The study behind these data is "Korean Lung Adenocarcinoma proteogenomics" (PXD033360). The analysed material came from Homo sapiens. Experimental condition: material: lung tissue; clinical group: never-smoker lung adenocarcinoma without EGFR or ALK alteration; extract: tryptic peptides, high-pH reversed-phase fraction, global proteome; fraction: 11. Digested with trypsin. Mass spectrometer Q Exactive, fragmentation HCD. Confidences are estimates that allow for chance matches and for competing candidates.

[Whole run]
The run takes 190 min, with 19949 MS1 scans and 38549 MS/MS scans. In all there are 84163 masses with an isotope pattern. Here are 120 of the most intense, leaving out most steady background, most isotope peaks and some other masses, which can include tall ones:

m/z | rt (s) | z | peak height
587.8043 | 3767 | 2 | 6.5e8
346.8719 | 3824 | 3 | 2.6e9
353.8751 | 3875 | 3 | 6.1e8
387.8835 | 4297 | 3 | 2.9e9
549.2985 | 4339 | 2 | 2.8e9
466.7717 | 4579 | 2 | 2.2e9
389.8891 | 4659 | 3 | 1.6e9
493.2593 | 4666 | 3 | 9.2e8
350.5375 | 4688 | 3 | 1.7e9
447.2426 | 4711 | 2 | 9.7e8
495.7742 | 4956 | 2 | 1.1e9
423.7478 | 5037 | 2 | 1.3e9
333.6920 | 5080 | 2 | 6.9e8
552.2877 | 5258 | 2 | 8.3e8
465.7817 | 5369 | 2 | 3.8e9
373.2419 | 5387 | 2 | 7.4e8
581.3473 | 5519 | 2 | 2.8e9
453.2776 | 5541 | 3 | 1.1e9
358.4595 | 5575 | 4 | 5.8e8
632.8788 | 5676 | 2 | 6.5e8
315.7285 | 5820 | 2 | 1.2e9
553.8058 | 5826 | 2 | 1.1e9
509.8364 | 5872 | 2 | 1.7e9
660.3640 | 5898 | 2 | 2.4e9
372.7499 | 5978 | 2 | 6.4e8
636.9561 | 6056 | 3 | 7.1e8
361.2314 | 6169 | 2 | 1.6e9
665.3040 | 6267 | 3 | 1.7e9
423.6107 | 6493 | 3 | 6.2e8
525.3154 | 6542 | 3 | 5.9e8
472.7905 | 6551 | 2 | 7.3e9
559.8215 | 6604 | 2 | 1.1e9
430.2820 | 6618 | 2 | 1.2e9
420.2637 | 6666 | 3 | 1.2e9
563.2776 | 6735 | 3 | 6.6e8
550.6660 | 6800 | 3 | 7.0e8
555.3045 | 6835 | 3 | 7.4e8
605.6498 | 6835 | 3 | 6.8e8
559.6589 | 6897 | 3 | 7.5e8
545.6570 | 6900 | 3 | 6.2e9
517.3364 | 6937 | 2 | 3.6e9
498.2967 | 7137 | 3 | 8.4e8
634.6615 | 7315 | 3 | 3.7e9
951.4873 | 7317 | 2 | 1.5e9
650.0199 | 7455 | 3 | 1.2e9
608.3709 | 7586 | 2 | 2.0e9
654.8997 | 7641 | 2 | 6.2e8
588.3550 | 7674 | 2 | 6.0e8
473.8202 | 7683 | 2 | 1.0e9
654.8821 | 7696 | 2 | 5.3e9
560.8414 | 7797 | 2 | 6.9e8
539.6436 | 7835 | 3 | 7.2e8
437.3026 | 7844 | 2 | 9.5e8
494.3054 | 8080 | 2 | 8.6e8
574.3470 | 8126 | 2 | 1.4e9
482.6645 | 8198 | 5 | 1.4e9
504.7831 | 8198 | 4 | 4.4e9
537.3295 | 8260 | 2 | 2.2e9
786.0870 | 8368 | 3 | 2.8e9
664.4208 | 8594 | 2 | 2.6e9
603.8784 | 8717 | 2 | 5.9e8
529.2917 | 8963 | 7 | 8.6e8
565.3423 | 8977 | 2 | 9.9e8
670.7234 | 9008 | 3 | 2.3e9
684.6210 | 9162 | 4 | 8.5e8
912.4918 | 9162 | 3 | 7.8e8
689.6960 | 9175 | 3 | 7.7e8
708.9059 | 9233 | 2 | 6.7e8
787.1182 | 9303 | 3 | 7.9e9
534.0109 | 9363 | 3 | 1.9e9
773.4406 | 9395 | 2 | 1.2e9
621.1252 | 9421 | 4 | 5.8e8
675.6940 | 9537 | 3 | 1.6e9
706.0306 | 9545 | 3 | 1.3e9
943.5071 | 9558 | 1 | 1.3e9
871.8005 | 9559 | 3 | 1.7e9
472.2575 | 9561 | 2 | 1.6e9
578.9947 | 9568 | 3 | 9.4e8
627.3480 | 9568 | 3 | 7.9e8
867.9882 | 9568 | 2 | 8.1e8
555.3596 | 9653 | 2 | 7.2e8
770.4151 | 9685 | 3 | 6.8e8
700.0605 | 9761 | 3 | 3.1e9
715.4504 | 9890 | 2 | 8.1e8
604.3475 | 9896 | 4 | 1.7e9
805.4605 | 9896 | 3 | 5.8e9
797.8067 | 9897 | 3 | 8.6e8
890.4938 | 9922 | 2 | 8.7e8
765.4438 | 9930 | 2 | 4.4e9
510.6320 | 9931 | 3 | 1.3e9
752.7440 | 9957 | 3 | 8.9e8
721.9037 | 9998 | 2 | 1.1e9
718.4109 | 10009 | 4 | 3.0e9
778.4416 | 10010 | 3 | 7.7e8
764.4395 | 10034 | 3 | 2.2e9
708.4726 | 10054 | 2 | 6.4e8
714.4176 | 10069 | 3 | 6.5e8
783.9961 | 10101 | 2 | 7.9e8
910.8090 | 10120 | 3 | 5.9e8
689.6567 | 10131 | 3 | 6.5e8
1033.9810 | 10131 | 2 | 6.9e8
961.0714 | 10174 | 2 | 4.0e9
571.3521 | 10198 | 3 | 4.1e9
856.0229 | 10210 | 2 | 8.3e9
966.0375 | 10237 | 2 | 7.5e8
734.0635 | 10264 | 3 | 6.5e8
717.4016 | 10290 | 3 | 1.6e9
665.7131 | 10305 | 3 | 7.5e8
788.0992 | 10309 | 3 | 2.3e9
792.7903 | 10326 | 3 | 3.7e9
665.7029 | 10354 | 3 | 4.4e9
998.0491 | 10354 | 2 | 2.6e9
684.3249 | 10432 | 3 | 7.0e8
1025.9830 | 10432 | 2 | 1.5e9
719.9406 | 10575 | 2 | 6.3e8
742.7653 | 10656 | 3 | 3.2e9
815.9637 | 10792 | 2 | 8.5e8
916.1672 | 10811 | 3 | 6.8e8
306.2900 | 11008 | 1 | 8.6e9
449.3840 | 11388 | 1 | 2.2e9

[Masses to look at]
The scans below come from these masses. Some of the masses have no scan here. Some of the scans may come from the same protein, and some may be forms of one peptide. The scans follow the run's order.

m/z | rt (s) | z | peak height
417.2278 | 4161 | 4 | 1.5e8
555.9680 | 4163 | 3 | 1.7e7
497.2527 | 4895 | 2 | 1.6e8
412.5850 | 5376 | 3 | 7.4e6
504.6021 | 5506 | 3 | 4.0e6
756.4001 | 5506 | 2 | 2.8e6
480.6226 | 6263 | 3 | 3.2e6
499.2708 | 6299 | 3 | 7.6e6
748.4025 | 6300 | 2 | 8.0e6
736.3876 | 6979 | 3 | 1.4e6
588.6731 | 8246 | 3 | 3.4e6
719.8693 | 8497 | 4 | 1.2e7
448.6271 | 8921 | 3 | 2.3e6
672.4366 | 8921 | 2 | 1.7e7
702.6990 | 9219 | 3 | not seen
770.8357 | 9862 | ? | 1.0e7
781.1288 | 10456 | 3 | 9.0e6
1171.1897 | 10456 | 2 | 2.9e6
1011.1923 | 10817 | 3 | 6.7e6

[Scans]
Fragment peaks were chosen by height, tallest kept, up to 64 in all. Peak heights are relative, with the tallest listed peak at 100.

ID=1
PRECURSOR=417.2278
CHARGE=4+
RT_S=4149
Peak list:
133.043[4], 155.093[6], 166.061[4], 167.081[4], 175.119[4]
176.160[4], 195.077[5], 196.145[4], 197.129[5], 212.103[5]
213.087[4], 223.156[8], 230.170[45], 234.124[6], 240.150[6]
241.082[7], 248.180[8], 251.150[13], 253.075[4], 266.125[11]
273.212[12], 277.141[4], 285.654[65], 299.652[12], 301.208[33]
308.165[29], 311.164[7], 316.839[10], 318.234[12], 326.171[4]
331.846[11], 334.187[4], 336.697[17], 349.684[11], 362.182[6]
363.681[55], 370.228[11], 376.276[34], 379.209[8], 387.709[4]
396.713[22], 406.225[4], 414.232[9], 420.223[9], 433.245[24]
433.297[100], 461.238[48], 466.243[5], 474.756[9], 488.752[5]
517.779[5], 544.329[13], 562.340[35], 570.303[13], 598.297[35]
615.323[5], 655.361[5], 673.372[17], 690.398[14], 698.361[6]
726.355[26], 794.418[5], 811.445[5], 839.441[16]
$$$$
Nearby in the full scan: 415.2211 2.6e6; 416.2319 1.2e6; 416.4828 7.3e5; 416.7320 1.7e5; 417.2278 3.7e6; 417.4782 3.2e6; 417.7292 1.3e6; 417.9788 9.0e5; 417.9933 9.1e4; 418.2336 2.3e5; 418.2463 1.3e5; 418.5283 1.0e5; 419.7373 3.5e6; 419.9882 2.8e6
Peak annotations:
376.276  y1
433.297  y2
562.340  y3
690.398  y4
414.232  y5^2+
301.208  b1
461.238  b2
598.297  b3
299.652  b3^2+
726.355  b4
363.681  b4^2+
839.441  b5
420.223  b5^2+
488.752  b6^2+
326.171  b6^3+
544.329  y3-H2O
673.372  y4-NH3
336.697  y4-H2O^2+
273.212  a1
433.245  a2
570.303  a3
698.361  a4
811.445  a5
223.156  int(LH-CO)
251.150  int(LH)
266.125  int(HQ)
379.209  int(HQL)
133.043  immonium C(cam)
230.170  intact tag
Shortlist: {"(+229.16)-AC(+57.02)HQLHQEGK(+229.16)": "99%"}
Protein: Aldo-keto reductase family 7 member A3 (AKR7A3, O95154) (or a close relative)

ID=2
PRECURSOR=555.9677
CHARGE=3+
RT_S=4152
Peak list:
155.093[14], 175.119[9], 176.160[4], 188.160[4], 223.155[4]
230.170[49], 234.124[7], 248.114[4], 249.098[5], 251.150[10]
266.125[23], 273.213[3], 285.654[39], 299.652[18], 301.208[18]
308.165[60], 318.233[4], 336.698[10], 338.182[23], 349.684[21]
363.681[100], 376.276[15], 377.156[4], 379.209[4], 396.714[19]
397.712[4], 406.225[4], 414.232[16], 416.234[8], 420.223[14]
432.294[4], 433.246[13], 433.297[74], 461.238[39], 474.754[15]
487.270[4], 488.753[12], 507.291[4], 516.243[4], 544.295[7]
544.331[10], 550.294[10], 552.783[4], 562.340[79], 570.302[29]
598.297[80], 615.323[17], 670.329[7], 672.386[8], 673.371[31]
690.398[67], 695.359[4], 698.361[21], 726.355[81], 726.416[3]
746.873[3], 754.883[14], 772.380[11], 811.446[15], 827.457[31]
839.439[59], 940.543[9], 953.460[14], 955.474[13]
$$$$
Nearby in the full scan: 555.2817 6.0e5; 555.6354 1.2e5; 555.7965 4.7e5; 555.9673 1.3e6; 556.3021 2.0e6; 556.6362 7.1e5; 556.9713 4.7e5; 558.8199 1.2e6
The same neutral mass as scan 1, in a different charge state and at about the same time. Recurring here: scan 1's b5, b5^2+, b6^2+, y1, y2, y3, y4 and y5^2+.
Peak annotations:
376.276  y1
433.297  y2
562.340  y3
690.398  y4
827.457  y5
414.232  y5^2+
940.543  y6
301.208  b1
461.238  b2
598.297  b3
299.652  b3^2+
726.355  b4
363.681  b4^2+
839.439  b5
420.223  b5^2+
488.753  b6^2+
552.783  b7^2+
544.331  y3-H2O
672.386  y4-H2O
673.371  y4-NH3
336.698  y4-H2O^2+
273.213  a1
433.246  a2
570.302  a3
698.361  a4
811.446  a5
550.294  parent-NH3^3+
223.155  int(LH-CO)
251.150  int(LH)
266.125  int(HQ)
379.209  int(HQL)
230.170  intact tag
Shortlist: {"(+229.16)-AC(+57.02)HQLHQEGK(+229.16)": "99%"}
Protein: Aldo-keto reductase family 7 member A3 (AKR7A3, O95154) (or a close relative)

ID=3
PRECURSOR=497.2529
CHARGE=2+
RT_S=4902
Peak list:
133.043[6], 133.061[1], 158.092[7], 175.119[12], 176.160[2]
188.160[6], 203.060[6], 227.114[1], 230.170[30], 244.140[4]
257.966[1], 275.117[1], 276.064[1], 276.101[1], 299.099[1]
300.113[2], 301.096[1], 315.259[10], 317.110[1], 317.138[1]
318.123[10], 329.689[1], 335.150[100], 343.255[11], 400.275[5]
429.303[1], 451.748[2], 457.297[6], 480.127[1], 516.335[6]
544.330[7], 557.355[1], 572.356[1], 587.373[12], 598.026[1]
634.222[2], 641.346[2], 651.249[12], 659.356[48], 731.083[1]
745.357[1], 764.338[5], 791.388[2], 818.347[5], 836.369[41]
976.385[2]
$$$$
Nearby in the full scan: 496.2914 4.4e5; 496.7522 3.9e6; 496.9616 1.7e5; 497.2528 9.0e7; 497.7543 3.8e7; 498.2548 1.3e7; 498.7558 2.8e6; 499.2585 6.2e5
Peak annotations:
175.119  y1
335.150  y2
651.249  y6
343.255  b1
400.275  b2
457.297  b3
544.330  b4
659.356  b5
158.092  y1-NH3
317.138  y2-H2O
318.123  y2-NH3
634.222  y6-NH3
641.346  b5-H2O
315.259  a1
429.303  a3
516.335  a4
276.064  int(DC(+57.02))
317.110  int(GGSD)
133.043  immonium C(cam)
230.170  intact tag
Shortlist: {"(+229.16)-LGGSDC(+57.02)R": "99%"}
Protein: Aldo-keto reductase family 7 member A3 (AKR7A3, O95154)

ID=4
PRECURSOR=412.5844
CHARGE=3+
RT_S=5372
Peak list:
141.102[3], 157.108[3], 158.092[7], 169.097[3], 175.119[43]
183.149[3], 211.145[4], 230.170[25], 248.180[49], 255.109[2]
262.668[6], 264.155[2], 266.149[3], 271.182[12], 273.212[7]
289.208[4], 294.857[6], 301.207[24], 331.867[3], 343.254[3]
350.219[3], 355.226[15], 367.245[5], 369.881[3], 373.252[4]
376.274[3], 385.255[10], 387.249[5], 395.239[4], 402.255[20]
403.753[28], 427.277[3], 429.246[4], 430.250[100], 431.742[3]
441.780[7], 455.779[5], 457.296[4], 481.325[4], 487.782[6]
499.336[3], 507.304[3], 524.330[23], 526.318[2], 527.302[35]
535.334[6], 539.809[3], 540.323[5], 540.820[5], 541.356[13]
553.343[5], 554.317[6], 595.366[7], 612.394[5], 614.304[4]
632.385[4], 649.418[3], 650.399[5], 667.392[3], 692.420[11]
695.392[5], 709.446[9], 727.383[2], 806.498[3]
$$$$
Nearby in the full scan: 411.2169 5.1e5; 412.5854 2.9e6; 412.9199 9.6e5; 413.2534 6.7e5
Peak annotations:
175.119  y1
541.356  y4
271.182  y4^2+
612.394  y5
709.446  y6
355.226  y6^2+
806.498  y7
403.753  y7^2+
301.207  b1
430.250  b2
527.302  b3
695.392  b5
157.108  y1-H2O
158.092  y1-NH3
427.277  y3-NH3
524.330  y4-NH3
262.668  y4-NH3^2+
595.366  y5-NH3
692.420  y6-NH3
395.239  y7-NH3^2+
273.212  a1
402.255  a2
667.392  a5
141.102  int(PA-CO)
169.097  int(PA)
183.149  int(PL-CO)
211.145  int(PL)
266.149  int(PPA)
367.245  int(PLR)
535.334  int(PAPLR)
632.385  int(PPAPLR)
230.170  intact tag
Shortlist: {"(+229.16)-AEPPAPLRR": "99%"}
Protein: Tensin-1 (TNS1, Q9HBL0)

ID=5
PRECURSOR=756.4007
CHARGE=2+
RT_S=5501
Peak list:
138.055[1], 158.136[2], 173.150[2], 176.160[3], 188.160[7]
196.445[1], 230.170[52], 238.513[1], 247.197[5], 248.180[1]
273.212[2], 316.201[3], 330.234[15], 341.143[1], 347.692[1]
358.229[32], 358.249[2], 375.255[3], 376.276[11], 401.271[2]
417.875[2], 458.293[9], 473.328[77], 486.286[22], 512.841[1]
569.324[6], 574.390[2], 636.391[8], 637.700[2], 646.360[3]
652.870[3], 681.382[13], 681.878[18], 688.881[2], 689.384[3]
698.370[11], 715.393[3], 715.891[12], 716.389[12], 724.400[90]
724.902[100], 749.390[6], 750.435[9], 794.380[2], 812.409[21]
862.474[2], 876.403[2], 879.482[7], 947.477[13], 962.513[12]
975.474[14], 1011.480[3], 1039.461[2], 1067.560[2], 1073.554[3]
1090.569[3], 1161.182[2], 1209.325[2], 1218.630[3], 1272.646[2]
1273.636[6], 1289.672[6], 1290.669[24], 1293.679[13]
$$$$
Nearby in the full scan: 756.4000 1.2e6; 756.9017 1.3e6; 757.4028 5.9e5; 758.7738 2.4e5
Peak annotations:
376.276  y1
473.328  y2
636.391  y3
750.435  y4
879.482  y5
358.229  b1
486.286  b2
876.403  b5
962.513  y6-CH4SO
1090.569  y7-CH4SO
569.324  b3-CH4SO
698.370  b4-CH4SO
812.409  b5-CH4SO
975.474  b6-CH4SO
330.234  a1
458.293  a2
724.400  parent-CH4SO^2+
230.170  intact tag
724.902  parent-CH4SO^2+ isotope
Shortlist: {"(+229.16)-QQM(+15.99)ENYPK(+229.16)": "99%"}
Protein: CD63 antigen (CD63, P08962)

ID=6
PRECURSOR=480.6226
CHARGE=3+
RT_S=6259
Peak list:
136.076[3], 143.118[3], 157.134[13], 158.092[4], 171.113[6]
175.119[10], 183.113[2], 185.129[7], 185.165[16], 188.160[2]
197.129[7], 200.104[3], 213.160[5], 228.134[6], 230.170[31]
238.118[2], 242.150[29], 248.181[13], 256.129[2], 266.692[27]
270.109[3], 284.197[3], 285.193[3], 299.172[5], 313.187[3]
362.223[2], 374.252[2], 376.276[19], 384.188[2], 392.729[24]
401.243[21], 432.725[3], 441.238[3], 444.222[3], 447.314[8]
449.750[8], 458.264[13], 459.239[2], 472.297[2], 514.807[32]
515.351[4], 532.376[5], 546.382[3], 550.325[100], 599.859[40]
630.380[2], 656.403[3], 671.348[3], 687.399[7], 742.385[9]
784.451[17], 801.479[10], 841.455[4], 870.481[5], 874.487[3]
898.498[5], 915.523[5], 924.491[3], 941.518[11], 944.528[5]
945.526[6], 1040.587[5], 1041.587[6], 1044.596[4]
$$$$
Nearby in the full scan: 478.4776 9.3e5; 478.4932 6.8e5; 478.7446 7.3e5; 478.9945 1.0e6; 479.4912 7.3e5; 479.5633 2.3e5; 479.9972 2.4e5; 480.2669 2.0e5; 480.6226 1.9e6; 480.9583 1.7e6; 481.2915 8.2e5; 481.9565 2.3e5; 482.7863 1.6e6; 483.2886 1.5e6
Peak annotations:
376.276  y1
532.376  y2
266.692  y2^2+
801.479  y5
401.243  y5^2+
915.523  y6
458.264  y6^2+
514.807  y7^2+
550.325  y8^2+
599.859  y9^2+
656.403  y10^2+
242.150  b3
515.351  y2-NH3
630.380  y3-NH3
687.399  y4-NH3
784.451  y5-NH3
392.729  y5-NH3^2+
898.498  y6-NH3
449.750  y6-NH3^2+
143.118  int(VA-CO)
157.134  int(AL-CO)
171.113  int(VA)
185.129  int(AL)
185.165  int(LV-CO)
213.160  int(LV)
228.134  int(IN)
270.109  int(PGD)
284.197  int(ALV)
299.172  int(AIN)
230.170  intact tag
Shortlist: {"GALVAINPGDRK(+229.16)": "99%"}
Protein: Thiopurine S-methyltransferase (TPMT, P51580)

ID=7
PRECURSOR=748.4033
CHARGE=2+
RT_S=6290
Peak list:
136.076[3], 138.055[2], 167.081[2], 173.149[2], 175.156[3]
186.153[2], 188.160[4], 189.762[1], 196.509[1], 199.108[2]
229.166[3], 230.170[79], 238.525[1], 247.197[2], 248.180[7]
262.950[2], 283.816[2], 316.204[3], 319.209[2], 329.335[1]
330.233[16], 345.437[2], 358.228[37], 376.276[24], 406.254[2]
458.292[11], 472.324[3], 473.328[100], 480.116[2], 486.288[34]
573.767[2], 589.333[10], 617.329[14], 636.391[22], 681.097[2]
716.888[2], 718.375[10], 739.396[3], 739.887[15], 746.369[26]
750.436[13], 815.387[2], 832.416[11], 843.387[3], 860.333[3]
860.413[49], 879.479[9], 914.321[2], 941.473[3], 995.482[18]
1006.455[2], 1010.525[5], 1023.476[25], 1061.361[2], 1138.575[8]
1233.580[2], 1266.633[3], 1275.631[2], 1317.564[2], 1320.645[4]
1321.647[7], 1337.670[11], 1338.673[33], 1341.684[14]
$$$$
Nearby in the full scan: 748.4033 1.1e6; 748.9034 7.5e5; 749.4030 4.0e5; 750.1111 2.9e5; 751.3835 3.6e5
Compared with scan 5, the neutral mass is about 15.99 Da lighter. The peaks in common include that scan's b1, b2, y1, y2, y3, y4 and y5. Shifted by that mass: that scan's b5 to 860.413.
Peak annotations:
376.276  y1
473.328  y2
636.391  y3
750.436  y4
879.479  y5
1010.525  y6
1138.575  y7
358.228  b1
486.288  b2
617.329  b3
746.369  b4
860.413  b5
1023.476  b6
843.387  b5-NH3
1006.455  b6-NH3
330.233  a1
458.292  a2
589.333  a3
718.375  a4
832.416  a5
995.482  a6
739.396  parent-H2O^2+
739.887  parent-NH3^2+
136.076  immonium Y
230.170  intact tag
Shortlist: {"(+229.16)-QQMENYPK(+229.16)": "99%"}
Protein: CD63 antigen (CD63, P08962)

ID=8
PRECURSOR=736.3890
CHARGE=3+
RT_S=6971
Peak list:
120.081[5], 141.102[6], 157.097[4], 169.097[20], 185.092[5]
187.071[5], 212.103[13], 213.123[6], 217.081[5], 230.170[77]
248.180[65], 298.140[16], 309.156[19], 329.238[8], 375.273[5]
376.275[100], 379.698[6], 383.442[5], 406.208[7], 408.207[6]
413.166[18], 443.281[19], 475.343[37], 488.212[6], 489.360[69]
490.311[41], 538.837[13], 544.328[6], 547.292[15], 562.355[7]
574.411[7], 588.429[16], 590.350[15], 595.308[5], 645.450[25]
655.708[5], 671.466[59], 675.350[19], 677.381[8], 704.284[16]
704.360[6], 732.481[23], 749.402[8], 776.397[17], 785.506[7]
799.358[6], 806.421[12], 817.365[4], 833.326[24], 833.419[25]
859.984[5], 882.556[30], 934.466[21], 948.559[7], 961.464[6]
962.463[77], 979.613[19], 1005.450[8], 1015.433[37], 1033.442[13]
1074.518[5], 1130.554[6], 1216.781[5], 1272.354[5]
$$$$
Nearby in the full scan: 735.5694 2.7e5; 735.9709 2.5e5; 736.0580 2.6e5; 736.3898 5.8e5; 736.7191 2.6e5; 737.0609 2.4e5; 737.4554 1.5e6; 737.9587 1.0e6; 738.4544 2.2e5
Peak annotations:
376.275  y1
489.360  y2
588.429  y3
645.450  y4
732.481  y5
948.559  y7
547.292  b3
675.350  b4
776.397  b5
833.419  b6
962.463  b7
1130.554  b9
934.466  a7
298.140  int(EPA)
413.166  int(PAED)
230.170  intact tag
Shortlist: {"(+229.16)-TSEQTGEPAEDTSGVIK(+229.16)": "99%"}
Protein: tRNA-dihydrouridine(20) synthase [NAD(P)+]-like (DUS2, Q9NX74)

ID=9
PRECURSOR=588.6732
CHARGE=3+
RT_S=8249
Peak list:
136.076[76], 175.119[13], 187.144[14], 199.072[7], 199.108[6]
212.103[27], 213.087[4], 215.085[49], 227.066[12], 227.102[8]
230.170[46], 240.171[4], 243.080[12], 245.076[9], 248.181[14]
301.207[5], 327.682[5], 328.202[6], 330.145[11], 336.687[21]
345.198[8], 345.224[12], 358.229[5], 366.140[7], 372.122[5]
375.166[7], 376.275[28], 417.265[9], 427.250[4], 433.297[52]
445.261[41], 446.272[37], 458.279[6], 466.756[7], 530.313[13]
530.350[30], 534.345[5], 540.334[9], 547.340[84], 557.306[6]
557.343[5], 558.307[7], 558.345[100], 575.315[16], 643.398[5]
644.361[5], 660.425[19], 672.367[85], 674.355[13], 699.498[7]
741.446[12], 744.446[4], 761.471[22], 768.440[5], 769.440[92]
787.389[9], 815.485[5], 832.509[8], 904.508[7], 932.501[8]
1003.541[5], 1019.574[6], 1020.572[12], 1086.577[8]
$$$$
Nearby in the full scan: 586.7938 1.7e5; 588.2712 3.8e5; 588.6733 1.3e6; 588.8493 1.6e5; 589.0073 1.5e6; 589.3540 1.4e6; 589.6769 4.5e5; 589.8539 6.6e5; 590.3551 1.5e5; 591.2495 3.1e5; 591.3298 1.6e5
Peak annotations:
376.275  y1
433.297  y2
547.340  y3
660.425  y4
761.471  y5
832.509  y6
301.207  b1
358.229  b2
445.261  b3
558.345  b4
769.440  b6
932.501  b7
1003.541  b8
530.313  y3-NH3
643.398  y4-NH3
744.446  y5-NH3
815.485  y6-NH3
427.250  b3-H2O
540.334  b4-H2O
1086.577  b9-H2O
417.265  a3
530.350  a4
741.446  a6
904.508  a7
212.103  int(PN)
375.166  int(PNY)
136.076  immonium Y
230.170  intact tag
Shortlist: {"(+229.16)-AGSLPNYATINGK(+229.16)": "99%"}
Protein: Tensin-1 (TNS1, Q9HBL0)

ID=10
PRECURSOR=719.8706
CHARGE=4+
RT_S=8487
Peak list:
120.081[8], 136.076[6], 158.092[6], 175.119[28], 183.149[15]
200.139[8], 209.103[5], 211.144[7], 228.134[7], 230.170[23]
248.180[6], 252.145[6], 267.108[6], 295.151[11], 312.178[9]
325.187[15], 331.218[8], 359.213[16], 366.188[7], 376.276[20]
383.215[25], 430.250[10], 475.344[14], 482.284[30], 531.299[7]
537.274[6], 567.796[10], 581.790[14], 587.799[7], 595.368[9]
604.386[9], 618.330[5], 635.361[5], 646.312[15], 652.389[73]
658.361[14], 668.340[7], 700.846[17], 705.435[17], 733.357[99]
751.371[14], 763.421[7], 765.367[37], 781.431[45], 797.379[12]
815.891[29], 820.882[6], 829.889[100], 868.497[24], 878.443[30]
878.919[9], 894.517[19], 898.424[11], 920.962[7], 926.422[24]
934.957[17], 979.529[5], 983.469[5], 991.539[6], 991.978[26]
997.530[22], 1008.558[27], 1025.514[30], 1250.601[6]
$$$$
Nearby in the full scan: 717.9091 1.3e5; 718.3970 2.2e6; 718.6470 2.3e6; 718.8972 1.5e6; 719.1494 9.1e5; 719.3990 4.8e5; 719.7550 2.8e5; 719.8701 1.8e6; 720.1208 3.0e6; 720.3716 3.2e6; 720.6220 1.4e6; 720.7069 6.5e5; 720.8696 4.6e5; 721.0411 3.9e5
Peak annotations:
175.119  y1
312.178  y2
383.215  y3
482.284  y4
595.368  y5
652.389  y6
781.431  y7
894.517  y8
1008.558  y9
359.213  b1
430.250  b2
531.299  b3
618.330  b4
733.357  b5
537.274  b8^2+
587.799  b9^2+
700.846  b11^2+
765.367  b12^2+
829.889  b13^2+
934.957  b15^2+
991.978  b16^2+
158.092  y1-NH3
295.151  y2-NH3
366.188  y3-NH3
635.361  y6-NH3
763.421  y7-H2O
991.539  y9-NH3
820.882  b13-H2O^2+
983.469  b16-NH3^2+
331.218  a1
183.149  int(PL-CO)
200.139  int(LN-CO)
209.103  int(AH)
211.144  int(PL)
228.134  int(LN)
325.187  int(PLN)
668.340  int(PSRTPE)
230.170  intact tag
Shortlist: {"(+229.16)-EATSDPSRTPEEEPLNLEGLVAHR": "99%"}
Protein: Tensin-1 (TNS1, Q9HBL0)

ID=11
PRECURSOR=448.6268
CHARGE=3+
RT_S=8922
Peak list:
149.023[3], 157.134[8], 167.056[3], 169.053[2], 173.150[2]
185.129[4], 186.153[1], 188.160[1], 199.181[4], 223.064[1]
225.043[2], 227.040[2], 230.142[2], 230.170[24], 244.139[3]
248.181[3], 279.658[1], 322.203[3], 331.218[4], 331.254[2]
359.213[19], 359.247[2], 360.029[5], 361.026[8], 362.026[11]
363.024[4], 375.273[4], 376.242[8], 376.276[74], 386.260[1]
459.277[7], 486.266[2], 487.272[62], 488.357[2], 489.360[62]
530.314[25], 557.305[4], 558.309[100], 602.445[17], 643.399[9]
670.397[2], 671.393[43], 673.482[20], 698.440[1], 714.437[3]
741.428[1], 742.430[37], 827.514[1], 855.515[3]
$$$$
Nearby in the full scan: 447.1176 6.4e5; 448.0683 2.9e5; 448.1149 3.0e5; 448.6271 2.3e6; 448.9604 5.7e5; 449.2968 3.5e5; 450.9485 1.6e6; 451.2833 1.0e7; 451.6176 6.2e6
Peak annotations:
376.276  y1
489.360  y2
602.445  y3
673.482  y4
359.213  b1
487.272  b2
558.309  b3
671.393  b4
742.430  b5
855.515  b6
359.247  y1-NH3
331.218  a1
459.277  a2
530.314  a3
643.399  a4
714.437  a5
827.514  a6
157.134  int(AI-CO)
185.129  int(AI)
230.170  intact tag
Shortlist: {"(+229.16)-EQAIALLK(+229.16)": "99%"}
Protein: Tensin-1 (TNS1, Q9HBL0)

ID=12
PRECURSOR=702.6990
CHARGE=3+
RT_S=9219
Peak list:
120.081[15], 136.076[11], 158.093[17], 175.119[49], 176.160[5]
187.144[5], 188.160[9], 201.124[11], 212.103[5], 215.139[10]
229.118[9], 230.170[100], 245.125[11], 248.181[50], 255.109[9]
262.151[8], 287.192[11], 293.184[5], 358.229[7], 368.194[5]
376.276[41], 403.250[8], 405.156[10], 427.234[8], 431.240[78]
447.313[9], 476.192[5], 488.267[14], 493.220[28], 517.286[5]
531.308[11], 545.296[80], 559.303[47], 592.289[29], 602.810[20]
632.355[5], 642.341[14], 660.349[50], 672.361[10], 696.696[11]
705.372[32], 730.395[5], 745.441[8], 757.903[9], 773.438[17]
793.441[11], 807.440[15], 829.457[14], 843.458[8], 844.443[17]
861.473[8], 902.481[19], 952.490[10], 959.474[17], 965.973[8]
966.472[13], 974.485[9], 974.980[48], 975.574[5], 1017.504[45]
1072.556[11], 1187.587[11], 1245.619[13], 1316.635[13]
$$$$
Peak annotations:
175.119  y1
262.151  y2
493.220  y4
592.289  y5
705.372  y6
861.473  y7
545.296  y9^2+
602.810  y10^2+
287.192  b1
431.240  b3
488.267  b4
559.303  b5
660.349  b6
773.438  b7
902.481  b8
1017.504  b9
1245.619  b11
757.903  b13^2+
807.440  b14^2+
158.093  y1-NH3
245.125  y2-NH3
405.156  y3-NH3
476.192  y4-NH3
843.458  y7-H2O
844.443  y7-NH3
959.474  y8-NH3
1072.556  y9-NH3
1187.587  y10-NH3
1316.635  y11-NH3
642.341  b6-H2O
403.250  a3
531.308  a5
632.355  a6
745.441  a7
696.696  parent-H2O^3+
187.144  int(TL-CO)
201.124  int(DL-CO)
215.139  int(TL)
229.118  int(DL)
230.170  intact tag
Shortlist: {"(+229.16)-GGSGATLEDLDRLVAC(+57.02)SR": "99%"}
Protein: Breast cancer anti-estrogen resistance protein 1 (BCAR1, P56945)

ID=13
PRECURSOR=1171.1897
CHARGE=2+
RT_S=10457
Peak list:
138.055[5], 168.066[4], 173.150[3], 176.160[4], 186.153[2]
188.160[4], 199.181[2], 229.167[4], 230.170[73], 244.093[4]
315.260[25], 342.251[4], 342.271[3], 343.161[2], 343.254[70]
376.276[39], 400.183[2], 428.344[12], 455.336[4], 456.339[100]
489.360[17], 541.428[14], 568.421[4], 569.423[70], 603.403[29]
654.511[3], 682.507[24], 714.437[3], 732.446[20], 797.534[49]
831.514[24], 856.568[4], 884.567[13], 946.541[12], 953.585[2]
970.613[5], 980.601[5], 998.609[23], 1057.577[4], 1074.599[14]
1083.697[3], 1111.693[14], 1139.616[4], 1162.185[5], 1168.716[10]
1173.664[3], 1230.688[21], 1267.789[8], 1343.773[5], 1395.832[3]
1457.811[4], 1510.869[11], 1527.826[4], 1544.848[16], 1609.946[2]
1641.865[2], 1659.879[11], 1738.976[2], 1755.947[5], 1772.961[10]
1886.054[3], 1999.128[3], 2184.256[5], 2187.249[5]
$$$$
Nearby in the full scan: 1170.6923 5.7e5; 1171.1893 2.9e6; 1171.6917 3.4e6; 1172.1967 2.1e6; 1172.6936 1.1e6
Peak annotations:
376.276  y1
489.360  y2
603.403  y3
732.446  y4
831.514  y5
946.541  y6
1074.599  y7
1173.664  y8
1230.688  y9
1343.773  y10
1457.811  y11
1544.848  y12
1659.879  y13
1772.961  y14
1886.054  y15
1999.128  y16
343.254  b1
456.339  b2
569.423  b3
682.507  b4
797.534  b5
884.567  b6
998.609  b7
1111.693  b8
1168.716  b9
1267.789  b10
1395.832  b11
1510.869  b12
1609.946  b13
1738.976  b14
714.437  y4-H2O
1057.577  y7-NH3
1527.826  y12-NH3
1641.865  y13-H2O
1755.947  y14-NH3
980.601  b7-H2O
315.260  a1
428.344  a2
541.428  a3
654.511  a4
856.568  a6
970.613  a7
1083.697  a8
1162.185  parent-H2O^2+
244.093  int(QD)
343.161  int(VQD)
400.183  int(GVQD)
230.170  intact tag
Shortlist: {"(+229.16)-LLIIDSNLGVQDVENLK(+229.16)": "99%"}
Protein: Caspase-10 (CASP10, Q92851)

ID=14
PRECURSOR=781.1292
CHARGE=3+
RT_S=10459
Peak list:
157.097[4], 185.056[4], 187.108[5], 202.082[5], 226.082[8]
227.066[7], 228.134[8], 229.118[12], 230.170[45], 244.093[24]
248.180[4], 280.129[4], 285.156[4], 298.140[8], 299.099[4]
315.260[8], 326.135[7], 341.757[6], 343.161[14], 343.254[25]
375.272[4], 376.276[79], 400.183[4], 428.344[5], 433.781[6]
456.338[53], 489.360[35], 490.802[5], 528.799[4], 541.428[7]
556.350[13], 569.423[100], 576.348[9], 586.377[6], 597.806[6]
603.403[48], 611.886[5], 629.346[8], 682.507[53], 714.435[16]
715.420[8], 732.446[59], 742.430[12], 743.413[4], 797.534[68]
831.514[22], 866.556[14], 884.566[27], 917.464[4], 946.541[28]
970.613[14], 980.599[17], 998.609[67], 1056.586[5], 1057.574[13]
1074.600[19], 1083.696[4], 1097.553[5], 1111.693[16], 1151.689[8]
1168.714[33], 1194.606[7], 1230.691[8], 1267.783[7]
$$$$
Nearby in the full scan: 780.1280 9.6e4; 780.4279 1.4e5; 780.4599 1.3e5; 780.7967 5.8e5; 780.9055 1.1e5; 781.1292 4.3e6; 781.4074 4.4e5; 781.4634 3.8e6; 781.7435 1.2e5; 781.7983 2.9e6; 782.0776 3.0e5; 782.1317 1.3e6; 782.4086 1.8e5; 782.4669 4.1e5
Same neutral mass as scan 13, at another charge and at about the same time. The peaks in common include that scan's y1, y2, y3, y4, y5, y6, y7 and y9.
Peak annotations:
376.276  y1
489.360  y2
603.403  y3
732.446  y4
831.514  y5
946.541  y6
1074.600  y7
1230.691  y9
343.254  b1
456.338  b2
569.423  b3
682.507  b4
797.534  b5
884.566  b6
998.609  b7
1111.693  b8
1168.714  b9
1267.783  b10
586.377  y3-NH3
714.435  y4-H2O
715.420  y4-NH3
1056.586  y7-H2O
1057.574  y7-NH3
528.799  y7-H2O^2+
866.556  b6-H2O
980.599  b7-H2O
1151.689  b9-NH3
315.260  a1
428.344  a2
541.428  a3
970.613  a7
1083.696  a8
157.097  int(GV)
202.082  int(SN)
228.134  int(NL)
229.118  int(ID)
244.093  int(QD)
285.156  int(NLG)
343.161  int(VQD)
400.183  int(GVQD)
230.170  intact tag
Shortlist: {"(+229.16)-LLIIDSNLGVQDVENLK(+229.16)": "99%"}
Protein: Caspase-10 (CASP10, Q92851)

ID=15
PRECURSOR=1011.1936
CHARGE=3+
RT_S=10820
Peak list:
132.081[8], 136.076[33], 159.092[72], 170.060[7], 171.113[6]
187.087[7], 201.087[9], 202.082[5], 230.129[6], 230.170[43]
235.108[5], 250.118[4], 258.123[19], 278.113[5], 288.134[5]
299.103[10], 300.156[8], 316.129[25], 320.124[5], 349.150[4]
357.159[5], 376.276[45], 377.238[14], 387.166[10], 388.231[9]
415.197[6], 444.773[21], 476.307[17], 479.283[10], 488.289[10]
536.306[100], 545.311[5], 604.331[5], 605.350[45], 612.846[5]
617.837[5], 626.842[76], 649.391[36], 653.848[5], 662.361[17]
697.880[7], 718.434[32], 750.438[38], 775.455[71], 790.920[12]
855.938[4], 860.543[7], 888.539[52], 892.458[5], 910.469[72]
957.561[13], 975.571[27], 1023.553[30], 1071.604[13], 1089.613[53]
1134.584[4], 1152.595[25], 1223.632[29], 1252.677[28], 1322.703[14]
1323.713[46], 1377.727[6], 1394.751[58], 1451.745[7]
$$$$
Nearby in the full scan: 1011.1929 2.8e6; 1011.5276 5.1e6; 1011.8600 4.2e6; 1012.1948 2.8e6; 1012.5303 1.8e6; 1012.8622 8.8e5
Peak annotations:
376.276  y1
536.306  y2
649.391  y3
750.438  y4
910.469  y5
1023.553  y6
1152.595  y7
1223.632  y8
1322.703  y9
1451.745  y10
377.238  b1
476.307  b2
605.350  b3
718.434  b4
775.455  b5
888.539  b6
975.571  b7
1089.613  b8
1252.677  b9
1323.713  b10
1394.751  b11
892.458  y5-H2O
1134.584  y7-H2O
957.561  b7-H2O
1071.604  b8-H2O
1377.727  b11-NH3
860.543  a6
171.113  int(LG)
201.087  int(AE)
202.082  int(SN)
230.129  int(AW-CO)
235.108  int(YA)
250.118  int(NY-CO)
258.123  int(AW)
278.113  int(NY)
288.134  int(WE-CO)
300.156  int(ELG)
316.129  int(WE)
349.150  int(NYA)
387.166  int(AWE)
415.197  int(WEV)
136.076  immonium Y
159.092  immonium W
230.170  intact tag
Shortlist: {"(+229.16)-FVELGLSNYAAWEVAEIC(+57.02)TLC(+57.02)K(+229.16)": "99%"}
Protein: Aldo-keto reductase family 7 member A3 (AKR7A3, O95154) (or a close relative)

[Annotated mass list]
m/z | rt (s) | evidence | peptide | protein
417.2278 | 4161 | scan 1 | (+229.16)-AC(+57.02)HQLHQEGK(+229.16) | AKR7A3 (or a close relative)
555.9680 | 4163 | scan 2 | (+229.16)-AC(+57.02)HQLHQEGK(+229.16) | AKR7A3 (or a close relative)
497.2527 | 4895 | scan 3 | (+229.16)-LGGSDC(+57.02)R | AKR7A3
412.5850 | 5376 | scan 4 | (+229.16)-AEPPAPLRR | TNS1
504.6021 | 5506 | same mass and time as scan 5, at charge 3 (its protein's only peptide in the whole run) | (+229.16)-QQM(+15.99)ENYPK(+229.16) | CD63 (rests on one peptide)
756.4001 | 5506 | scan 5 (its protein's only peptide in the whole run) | (+229.16)-QQM(+15.99)ENYPK(+229.16) | CD63 (rests on one peptide)
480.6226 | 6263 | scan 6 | GALVAINPGDRK(+229.16) | TPMT
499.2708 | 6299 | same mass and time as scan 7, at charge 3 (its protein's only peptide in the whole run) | (+229.16)-QQMENYPK(+229.16) | CD63 (rests on one peptide)
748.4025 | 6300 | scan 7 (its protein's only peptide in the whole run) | (+229.16)-QQMENYPK(+229.16) | CD63 (rests on one peptide)
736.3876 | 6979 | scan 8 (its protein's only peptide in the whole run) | (+229.16)-TSEQTGEPAEDTSGVIK(+229.16) | DUS2 (rests on one peptide)
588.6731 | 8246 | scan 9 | (+229.16)-AGSLPNYATINGK(+229.16) | TNS1
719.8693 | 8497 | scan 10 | (+229.16)-EATSDPSRTPEEEPLNLEGLVAHR | TNS1
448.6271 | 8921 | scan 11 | (+229.16)-EQAIALLK(+229.16) | TNS1
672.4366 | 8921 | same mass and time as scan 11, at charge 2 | (+229.16)-EQAIALLK(+229.16) | TNS1
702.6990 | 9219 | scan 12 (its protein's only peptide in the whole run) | (+229.16)-GGSGATLEDLDRLVAC(+57.02)SR | BCAR1 (rests on one peptide)
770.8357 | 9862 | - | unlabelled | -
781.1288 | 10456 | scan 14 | (+229.16)-LLIIDSNLGVQDVENLK(+229.16) | CASP10
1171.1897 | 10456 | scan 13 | (+229.16)-LLIIDSNLGVQDVENLK(+229.16) | CASP10
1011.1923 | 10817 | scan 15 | (+229.16)-FVELGLSNYAAWEVAEIC(+57.02)TLC(+57.02)K(+229.16) | AKR7A3 (or a close relative)

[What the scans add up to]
- Scans 1, 2, 3 and 15: 3 peptides of Aldo-keto reductase family 7 member A3 (AKR7A3, O95154). These scans cover residues 65-71 and 127-158 of its 331 residues. 2 of the peptides could also come from a close relative.
- Scans 4, 9, 10 and 11: 4 peptides of Tensin-1 (TNS1, Q9HBL0). These scans cover residues 977-1000, 1012-1020, 1502-1514 and 1575-1582 of its 1839 residues.